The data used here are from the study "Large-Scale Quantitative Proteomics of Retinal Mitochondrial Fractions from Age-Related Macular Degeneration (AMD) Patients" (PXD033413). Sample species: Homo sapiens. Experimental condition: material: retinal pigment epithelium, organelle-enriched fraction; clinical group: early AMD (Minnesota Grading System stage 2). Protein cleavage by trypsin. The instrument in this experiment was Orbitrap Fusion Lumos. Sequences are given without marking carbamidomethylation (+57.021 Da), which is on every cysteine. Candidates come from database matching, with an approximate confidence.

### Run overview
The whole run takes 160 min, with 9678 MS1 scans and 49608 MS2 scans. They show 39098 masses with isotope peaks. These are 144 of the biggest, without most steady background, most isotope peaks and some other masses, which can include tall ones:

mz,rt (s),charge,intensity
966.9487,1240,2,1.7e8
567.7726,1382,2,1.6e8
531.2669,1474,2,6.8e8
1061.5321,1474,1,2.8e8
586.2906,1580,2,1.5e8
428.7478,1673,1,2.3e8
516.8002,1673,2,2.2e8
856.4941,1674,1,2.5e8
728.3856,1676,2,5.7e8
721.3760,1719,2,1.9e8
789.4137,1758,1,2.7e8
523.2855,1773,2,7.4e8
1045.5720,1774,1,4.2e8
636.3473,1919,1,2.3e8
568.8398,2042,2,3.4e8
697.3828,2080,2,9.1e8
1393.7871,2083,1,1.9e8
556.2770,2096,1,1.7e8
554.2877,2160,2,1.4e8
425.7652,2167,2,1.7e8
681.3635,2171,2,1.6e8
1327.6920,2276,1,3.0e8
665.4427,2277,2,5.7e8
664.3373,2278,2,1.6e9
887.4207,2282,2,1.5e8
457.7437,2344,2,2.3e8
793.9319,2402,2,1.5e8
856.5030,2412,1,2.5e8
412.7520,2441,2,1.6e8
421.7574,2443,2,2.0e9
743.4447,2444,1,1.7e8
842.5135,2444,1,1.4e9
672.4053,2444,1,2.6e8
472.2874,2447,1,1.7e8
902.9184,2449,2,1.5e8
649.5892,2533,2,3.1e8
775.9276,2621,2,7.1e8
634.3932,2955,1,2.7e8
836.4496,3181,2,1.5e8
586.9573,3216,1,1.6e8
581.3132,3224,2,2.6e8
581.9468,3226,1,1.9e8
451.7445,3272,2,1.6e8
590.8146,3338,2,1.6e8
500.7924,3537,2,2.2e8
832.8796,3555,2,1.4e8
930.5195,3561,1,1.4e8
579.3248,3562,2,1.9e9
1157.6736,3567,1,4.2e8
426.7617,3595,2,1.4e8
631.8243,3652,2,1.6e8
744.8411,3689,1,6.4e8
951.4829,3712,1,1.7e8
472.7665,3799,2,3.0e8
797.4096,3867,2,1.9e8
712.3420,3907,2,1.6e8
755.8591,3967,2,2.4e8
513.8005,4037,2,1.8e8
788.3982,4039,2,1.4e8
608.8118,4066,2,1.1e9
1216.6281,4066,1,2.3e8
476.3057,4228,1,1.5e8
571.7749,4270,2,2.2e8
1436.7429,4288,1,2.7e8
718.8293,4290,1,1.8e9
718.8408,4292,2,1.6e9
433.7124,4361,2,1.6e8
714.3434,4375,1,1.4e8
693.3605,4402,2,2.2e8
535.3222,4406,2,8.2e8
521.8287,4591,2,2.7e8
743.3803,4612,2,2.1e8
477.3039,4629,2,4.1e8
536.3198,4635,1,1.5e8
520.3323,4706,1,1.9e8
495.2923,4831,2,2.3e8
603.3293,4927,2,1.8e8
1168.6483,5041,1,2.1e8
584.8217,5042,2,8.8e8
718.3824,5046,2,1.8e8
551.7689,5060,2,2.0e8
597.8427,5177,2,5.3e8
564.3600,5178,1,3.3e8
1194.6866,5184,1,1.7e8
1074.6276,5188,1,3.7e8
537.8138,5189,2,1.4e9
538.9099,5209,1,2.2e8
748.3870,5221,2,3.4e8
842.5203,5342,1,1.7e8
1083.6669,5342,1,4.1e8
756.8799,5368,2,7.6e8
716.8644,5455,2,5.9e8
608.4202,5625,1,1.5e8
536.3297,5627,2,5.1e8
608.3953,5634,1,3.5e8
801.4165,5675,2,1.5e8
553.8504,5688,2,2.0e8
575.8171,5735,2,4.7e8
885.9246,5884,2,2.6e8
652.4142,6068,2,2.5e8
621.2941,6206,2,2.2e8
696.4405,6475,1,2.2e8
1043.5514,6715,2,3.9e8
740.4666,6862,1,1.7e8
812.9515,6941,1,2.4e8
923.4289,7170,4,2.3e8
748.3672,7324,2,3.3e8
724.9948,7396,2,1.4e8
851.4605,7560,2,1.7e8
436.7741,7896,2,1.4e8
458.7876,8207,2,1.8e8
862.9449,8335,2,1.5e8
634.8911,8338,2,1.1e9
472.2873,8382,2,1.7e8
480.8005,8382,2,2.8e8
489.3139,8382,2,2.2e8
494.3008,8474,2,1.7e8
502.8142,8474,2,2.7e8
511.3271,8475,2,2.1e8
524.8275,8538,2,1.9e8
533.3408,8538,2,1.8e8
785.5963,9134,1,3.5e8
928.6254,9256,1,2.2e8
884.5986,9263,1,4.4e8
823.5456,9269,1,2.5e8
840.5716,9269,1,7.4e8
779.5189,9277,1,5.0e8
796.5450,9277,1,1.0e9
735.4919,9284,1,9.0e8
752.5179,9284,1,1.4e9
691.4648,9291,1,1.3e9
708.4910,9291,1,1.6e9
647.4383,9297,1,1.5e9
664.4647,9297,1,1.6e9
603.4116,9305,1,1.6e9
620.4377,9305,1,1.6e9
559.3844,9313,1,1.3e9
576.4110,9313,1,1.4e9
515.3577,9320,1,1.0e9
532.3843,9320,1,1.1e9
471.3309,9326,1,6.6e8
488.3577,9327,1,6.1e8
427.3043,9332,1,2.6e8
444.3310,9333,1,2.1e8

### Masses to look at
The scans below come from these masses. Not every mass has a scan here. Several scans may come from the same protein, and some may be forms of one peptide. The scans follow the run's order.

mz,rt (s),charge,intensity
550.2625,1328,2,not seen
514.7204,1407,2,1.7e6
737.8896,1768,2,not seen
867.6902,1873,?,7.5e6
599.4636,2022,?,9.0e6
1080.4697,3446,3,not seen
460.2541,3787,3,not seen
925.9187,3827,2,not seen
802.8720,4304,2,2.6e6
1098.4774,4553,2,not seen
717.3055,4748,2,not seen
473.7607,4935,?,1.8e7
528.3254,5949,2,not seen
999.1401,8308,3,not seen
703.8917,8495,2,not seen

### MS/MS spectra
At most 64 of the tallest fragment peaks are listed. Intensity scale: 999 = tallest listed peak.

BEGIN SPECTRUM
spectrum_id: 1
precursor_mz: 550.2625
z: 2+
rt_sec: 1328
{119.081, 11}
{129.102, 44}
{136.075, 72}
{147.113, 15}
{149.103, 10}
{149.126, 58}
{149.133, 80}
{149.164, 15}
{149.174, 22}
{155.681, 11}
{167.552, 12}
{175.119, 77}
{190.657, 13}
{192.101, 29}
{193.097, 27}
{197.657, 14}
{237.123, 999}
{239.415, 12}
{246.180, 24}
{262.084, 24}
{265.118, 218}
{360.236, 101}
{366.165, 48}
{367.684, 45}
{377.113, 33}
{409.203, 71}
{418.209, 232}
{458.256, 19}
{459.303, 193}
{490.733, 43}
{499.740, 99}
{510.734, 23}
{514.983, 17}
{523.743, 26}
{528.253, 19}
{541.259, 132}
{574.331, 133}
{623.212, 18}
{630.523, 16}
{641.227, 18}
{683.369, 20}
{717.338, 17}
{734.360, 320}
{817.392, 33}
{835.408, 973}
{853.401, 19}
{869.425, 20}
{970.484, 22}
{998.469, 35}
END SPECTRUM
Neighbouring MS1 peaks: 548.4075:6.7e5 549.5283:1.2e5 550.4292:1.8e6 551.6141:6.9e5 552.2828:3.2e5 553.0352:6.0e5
Fragment ions:
Imm-Y: 136.075
y1: 175.119
a2: 237.123
internal-TC: 262.084
b2: 265.118
y3: 360.236
b3: 366.165
y6++: 367.684
internal-TCD: 377.113
y7-H2O++: 409.203
y7++: 418.209
y4: 459.303
y8-H2O++: 490.733
y8++: 499.740
parent-H2O++: 541.259
y5: 574.331
b5-H2O: 623.212
b5: 641.227
y6-NH3: 717.338
y6: 734.360
y7-H2O: 817.392
y7: 835.408
y8: 998.469
Candidate sequences:
#1 TYTCDVGKR (0.99)
Source protein: Retinol dehydrogenase 10 (RDH10, Q8IZV5)

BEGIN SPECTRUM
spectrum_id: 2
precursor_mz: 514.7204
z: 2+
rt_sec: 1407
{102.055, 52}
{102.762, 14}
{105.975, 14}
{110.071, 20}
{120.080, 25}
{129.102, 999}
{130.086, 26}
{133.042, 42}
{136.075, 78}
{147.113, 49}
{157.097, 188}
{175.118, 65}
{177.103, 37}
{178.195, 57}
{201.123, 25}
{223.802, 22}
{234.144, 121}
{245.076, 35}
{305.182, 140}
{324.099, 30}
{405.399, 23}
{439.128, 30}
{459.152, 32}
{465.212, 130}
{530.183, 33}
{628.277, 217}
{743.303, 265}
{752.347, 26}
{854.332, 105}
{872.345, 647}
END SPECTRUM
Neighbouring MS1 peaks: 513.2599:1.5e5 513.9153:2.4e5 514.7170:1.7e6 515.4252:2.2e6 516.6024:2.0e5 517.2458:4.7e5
Fragment ions:
Imm-E: 102.055
a2: 129.102
y1-NH3: 130.086
Imm-C(cam): 133.042
Imm-Y: 136.075
y1: 147.113
b2: 157.097
y2: 234.144
internal-ED: 245.076
y3: 305.182
internal-YC: 324.099
internal-DYC: 439.128
y4: 465.212
y5: 628.277
y6: 743.303
y7-H2O: 854.332
y7: 872.345
Candidate sequences:
#1 GVEDYCASK (0.99)
Source protein: Retinol dehydrogenase 10 (RDH10, Q8IZV5)

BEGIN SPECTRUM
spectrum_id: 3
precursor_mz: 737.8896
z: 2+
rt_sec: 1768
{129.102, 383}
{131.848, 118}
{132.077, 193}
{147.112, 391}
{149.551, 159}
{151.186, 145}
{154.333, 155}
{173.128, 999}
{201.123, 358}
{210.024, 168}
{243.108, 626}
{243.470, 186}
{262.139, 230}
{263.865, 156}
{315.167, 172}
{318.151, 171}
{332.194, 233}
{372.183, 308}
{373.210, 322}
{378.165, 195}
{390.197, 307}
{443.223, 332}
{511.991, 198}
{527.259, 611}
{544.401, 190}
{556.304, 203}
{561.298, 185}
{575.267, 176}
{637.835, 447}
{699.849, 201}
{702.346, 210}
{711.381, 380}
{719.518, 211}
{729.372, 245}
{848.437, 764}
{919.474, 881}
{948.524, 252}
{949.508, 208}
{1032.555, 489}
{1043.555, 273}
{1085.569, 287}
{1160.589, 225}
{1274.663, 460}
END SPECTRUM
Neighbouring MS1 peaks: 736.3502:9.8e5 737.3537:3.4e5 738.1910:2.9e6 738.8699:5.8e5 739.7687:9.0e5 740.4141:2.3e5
Fragment ions:
y1-H2O: 129.102
y1: 147.112
a2: 173.128
b2: 201.123
internal-NQ: 243.108
y2: 262.139
b3: 315.167
y3-H2O: 372.183
y3: 390.197
b4: 443.223
y4: 527.259
b5: 556.304
y11++: 637.835
y6: 711.381
parent-NH3++: 729.372
y7: 848.437
y8: 919.474
b9: 948.524
y9: 1032.555
b10: 1085.569
y11: 1274.663
Candidate sequences:
#1 TVNQLAHALHQDK (0.99)
Source protein: Mitofusin-2 (MFN2, O95140)

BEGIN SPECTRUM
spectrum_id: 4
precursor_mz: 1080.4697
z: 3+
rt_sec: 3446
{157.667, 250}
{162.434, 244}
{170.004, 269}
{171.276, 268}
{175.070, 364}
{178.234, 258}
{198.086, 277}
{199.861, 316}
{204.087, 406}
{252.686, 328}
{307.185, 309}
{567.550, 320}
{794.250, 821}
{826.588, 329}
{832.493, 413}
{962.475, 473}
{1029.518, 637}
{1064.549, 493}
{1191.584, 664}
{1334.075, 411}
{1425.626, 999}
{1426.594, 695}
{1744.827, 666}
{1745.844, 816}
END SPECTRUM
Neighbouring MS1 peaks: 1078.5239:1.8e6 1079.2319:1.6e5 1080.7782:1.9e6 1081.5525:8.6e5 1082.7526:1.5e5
Fragment ions:
b2: 175.070
y8: 962.475
y11: 1191.584
y27++: 1425.626
y17: 1744.827
y17 13C: 1745.844
Candidate sequences:
#1 SSSQPSSCCSDPSKPGGNVEGATQSLAEQMR (0.60)
Source protein: Sequestosome-1 (SQSTM1, Q13501), if the peptide is right

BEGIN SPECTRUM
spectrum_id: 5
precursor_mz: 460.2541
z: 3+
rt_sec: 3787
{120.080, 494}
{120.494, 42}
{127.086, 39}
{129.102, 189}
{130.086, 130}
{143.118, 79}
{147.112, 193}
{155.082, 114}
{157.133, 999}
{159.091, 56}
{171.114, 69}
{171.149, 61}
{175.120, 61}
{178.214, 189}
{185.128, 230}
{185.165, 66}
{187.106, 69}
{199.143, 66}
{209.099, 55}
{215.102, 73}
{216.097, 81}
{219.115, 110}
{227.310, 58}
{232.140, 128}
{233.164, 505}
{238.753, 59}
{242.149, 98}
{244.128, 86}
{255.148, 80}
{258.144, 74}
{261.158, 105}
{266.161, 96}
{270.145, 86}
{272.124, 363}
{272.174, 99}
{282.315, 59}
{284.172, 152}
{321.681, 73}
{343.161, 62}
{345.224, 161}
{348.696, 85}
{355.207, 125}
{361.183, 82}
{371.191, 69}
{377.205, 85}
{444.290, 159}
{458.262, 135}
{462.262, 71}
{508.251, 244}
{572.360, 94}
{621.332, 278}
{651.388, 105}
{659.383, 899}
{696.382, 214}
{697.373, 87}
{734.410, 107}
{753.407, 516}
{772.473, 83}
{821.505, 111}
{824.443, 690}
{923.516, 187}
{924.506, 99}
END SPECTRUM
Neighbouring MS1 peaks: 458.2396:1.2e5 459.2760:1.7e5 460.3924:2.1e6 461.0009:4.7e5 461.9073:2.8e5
Fragment ions:
y1-H2O: 129.102
y1-NH3: 130.086
y1: 147.112
a2: 157.133
b2: 185.128
b3: 242.149
y2-H2O: 266.161
internal-GDV: 272.124
y2: 284.172
y6++: 348.696
y3: 355.207
internal-GDVV: 371.191
y7++: 377.205
y9++: 462.262
y6: 696.382
y7: 753.407
y8: 824.443
y9: 923.516
Candidate sequences:
#1 AIGDVVAGPMLAHK (0.99)
Source protein: Dihydrolipoyl dehydrogenase, mitochondrial (DLD, P09622)

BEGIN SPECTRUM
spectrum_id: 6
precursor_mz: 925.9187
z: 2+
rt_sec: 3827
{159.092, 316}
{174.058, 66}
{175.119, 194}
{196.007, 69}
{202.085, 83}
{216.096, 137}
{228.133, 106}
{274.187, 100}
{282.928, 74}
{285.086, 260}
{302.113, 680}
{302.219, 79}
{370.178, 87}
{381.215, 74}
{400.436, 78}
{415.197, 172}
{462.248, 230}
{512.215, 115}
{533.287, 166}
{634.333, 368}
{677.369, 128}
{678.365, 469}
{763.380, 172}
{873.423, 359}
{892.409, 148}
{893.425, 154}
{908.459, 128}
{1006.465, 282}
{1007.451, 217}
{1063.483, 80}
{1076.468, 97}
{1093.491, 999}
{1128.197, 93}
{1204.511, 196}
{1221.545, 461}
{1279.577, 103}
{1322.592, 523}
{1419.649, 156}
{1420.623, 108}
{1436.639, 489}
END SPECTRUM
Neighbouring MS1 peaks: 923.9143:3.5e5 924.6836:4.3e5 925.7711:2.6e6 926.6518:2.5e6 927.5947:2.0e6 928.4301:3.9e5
Fragment ions:
Imm-W: 159.092
y1: 175.119
internal-NT: 216.096
internal-IN: 228.133
y2: 274.187
b2: 302.113
b3: 415.197
y4: 462.248
b4-NH3: 512.215
y5: 533.287
y6: 634.333
y7: 763.380
y8: 892.409
y9: 1006.465
y10-NH3: 1076.468
y10: 1093.491
y11: 1221.545
y12: 1322.592
y13: 1436.639
Candidate sequences:
#1 WDINTQSNEETAGMVR (0.99)
Source protein: Retinol dehydrogenase 10 (RDH10, Q8IZV5)

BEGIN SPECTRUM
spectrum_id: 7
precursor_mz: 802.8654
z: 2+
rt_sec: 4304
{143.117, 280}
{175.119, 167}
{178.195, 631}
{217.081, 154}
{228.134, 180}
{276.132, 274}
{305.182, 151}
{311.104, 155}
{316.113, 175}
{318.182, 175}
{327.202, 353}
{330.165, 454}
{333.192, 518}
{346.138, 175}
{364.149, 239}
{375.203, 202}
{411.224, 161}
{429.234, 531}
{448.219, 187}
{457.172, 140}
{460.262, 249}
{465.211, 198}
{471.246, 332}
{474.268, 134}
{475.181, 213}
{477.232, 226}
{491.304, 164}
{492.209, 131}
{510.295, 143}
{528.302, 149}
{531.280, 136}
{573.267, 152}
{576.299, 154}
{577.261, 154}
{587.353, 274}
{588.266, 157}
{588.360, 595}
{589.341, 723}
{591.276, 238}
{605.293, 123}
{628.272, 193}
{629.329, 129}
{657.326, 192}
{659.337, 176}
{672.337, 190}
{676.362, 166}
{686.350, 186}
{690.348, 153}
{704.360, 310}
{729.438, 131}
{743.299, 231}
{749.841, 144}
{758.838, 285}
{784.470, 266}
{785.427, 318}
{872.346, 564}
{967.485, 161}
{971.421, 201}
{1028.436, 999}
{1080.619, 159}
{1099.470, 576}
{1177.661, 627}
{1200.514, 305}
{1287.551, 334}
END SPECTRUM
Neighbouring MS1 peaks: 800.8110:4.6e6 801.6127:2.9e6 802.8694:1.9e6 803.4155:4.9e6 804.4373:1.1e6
Against scan 2, this peptide measures about 576.29 Da heavier. The peaks in common include scan 2's y3, y4, y5, y6 and y7.
Fragment ions:
a2: 143.117
internal-AGV: 228.134
y3: 305.182
b3: 318.182
y4: 465.211
y5: 628.272
y6: 743.299
y7: 872.346
y8: 971.421
y9: 1028.436
y10: 1099.470
y11: 1200.514
y12: 1287.551
Candidate sequences:
#1 GLFSTAGVEDYCASK (0.99)
Source protein: Retinol dehydrogenase 10 (RDH10, Q8IZV5)

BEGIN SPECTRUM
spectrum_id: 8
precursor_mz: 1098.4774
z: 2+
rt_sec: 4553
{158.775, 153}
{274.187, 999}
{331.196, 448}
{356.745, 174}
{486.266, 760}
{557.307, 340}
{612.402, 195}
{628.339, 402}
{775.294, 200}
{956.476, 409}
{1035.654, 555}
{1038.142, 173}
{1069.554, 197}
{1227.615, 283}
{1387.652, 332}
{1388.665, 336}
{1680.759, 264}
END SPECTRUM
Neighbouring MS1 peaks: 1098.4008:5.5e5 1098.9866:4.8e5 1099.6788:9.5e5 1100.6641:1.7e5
Fragment ions:
y2: 274.187
y4: 486.266
y5: 557.307
y6: 628.339
y9: 956.476
y10: 1069.554
y12: 1227.615
y13: 1387.652
y13 13C: 1388.665
Candidate sequences:
#1 DQSGEYECSALNDVAAPDVR (0.90)
Source protein: Opioid-binding protein/cell adhesion molecule (OPCML, Q14982)

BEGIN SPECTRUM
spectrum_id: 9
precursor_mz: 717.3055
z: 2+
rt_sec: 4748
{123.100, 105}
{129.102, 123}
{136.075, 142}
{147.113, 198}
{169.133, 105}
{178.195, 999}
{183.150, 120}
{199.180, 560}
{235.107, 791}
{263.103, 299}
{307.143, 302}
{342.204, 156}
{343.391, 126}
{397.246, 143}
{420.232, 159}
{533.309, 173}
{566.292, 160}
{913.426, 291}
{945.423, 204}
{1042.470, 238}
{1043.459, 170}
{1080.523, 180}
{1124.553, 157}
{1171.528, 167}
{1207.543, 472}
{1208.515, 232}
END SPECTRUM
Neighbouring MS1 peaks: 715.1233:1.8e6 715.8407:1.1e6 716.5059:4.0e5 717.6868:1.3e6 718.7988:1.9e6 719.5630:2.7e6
Fragment ions:
y1-H2O: 129.102
Imm-Y: 136.075
y1: 147.113
a2: 235.107
b2: 263.103
y2: 307.143
y3: 420.232
y4: 533.309
y7: 913.426
y8: 1042.470
Candidate sequences:
#1 DFEEGCYLLCK (0.99)
Source protein: Dihydroxyacetone phosphate acyltransferase (GNPAT, O15228)

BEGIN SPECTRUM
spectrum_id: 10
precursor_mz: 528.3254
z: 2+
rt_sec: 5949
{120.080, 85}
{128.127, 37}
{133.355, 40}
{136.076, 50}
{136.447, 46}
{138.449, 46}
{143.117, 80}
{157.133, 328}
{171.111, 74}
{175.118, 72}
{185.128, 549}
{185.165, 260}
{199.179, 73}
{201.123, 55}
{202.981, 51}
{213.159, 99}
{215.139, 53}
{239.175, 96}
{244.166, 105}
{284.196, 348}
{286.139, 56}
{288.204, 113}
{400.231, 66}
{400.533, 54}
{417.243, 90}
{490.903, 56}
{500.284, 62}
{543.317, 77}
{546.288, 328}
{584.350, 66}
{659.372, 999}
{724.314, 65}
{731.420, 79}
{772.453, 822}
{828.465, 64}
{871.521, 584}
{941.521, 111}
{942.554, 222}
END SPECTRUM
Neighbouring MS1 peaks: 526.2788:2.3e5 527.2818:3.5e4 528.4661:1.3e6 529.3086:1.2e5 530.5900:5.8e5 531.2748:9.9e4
Fragment ions:
internal-AV-CO: 143.117
a2: 157.133
internal-AV: 171.111
y1: 175.118
b2: 185.128
internal-VI-CO: 185.165
internal-VI: 213.159
b3: 284.196
y2: 288.204
y3: 417.243
y4: 546.288
y5: 659.372
y6: 772.453
y7: 871.521
y8: 942.554
Candidate sequences:
#1 LAVILEELR (0.99)
Source protein: Transmembrane and coiled-coil domain protein 3 (TMCC3, Q9ULS5)

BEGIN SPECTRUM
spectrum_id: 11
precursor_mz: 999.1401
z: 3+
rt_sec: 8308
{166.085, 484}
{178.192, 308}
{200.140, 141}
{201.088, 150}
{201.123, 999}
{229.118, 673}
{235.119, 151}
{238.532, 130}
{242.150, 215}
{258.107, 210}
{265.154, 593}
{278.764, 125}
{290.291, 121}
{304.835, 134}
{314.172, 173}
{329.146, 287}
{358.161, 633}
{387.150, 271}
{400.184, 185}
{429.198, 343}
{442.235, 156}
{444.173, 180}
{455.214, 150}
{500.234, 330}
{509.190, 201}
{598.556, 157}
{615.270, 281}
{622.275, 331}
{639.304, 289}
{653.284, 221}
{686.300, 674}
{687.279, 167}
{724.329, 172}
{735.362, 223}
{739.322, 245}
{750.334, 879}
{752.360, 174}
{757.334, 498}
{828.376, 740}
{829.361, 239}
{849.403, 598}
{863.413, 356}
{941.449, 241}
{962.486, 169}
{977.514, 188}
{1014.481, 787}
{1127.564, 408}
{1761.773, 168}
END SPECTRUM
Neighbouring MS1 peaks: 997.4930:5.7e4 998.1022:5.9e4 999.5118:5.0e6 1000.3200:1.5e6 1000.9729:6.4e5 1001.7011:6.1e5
Fragment ions:
y1: 166.085
internal-EA: 201.088
a2: 201.123
b2: 229.118
internal-PH: 235.119
internal-LQ: 242.150
internal-AAD: 258.107
y2: 265.154
internal-LEA: 314.172
internal-AADA: 329.146
b3: 358.161
internal-EAAD: 387.150
b4: 429.198
b5: 500.234
internal-PHCN: 509.190
b6: 615.270
internal-PHCNL: 622.275
b7: 686.300
b8-H2O: 739.322
internal-PHCNLQ: 750.334
b8: 757.334
b9: 828.376
b10: 941.449
y8: 1014.481
y9: 1127.564
Candidate sequences:
#1 DLEAADAAALQAGNGEEEILPHCNLQVF (0.90)
Source protein: Retinol dehydrogenase 10 (RDH10, Q8IZV5)

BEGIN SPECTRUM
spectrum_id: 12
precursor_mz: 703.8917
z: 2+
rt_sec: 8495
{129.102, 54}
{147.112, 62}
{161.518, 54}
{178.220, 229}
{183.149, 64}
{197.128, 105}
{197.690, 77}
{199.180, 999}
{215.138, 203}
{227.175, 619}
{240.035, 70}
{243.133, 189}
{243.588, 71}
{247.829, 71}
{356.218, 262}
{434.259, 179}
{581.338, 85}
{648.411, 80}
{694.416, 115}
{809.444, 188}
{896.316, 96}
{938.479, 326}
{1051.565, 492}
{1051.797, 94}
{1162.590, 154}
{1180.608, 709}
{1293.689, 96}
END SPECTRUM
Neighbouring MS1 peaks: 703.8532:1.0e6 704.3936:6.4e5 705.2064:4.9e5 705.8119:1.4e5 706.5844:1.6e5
Fragment ions:
y1-H2O: 129.102
y1: 147.112
a2: 199.180
internal-LE-CO: 215.138
b2: 227.175
internal-LE: 243.133
b3: 356.218
y4: 434.259
y6: 694.416
y7: 809.444
y8: 938.479
y9: 1051.565
y10-H2O: 1162.590
y10: 1180.608
y11: 1293.689
Candidate sequences:
#1 ILEIEDLFSSLK (0.99)
Source protein: Protein PALS1 (PALS1, Q8N3R9)

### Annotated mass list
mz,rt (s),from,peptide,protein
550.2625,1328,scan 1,TYTCDVGKR,RDH10
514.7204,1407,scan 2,GVEDYCASK,RDH10
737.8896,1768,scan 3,TVNQLAHALHQDK,MFN2
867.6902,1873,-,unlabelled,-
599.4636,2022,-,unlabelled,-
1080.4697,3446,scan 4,SSSQPSSCCSDPSKPGGNVEGATQSLAEQMR (uncertain),"SQSTM1, if the peptide is right"
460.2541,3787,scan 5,AIGDVVAGPMLAHK,DLD
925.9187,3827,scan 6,WDINTQSNEETAGMVR,RDH10
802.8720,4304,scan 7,GLFSTAGVEDYCASK,RDH10
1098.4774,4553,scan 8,DQSGEYECSALNDVAAPDVR,OPCML
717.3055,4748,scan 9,DFEEGCYLLCK,GNPAT
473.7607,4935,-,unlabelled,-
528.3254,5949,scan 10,LAVILEELR,TMCC3
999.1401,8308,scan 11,DLEAADAAALQAGNGEEEILPHCNLQVF,RDH10
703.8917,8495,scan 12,ILEIEDLFSSLK,PALS1

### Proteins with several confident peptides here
- Scans 1, 2, 6, 7 and 11: 5 peptides of Retinol dehydrogenase 10 (RDH10, Q8IZV5). These scans cover residues 66-81, 86-122 and 200-214 of its 341 residues.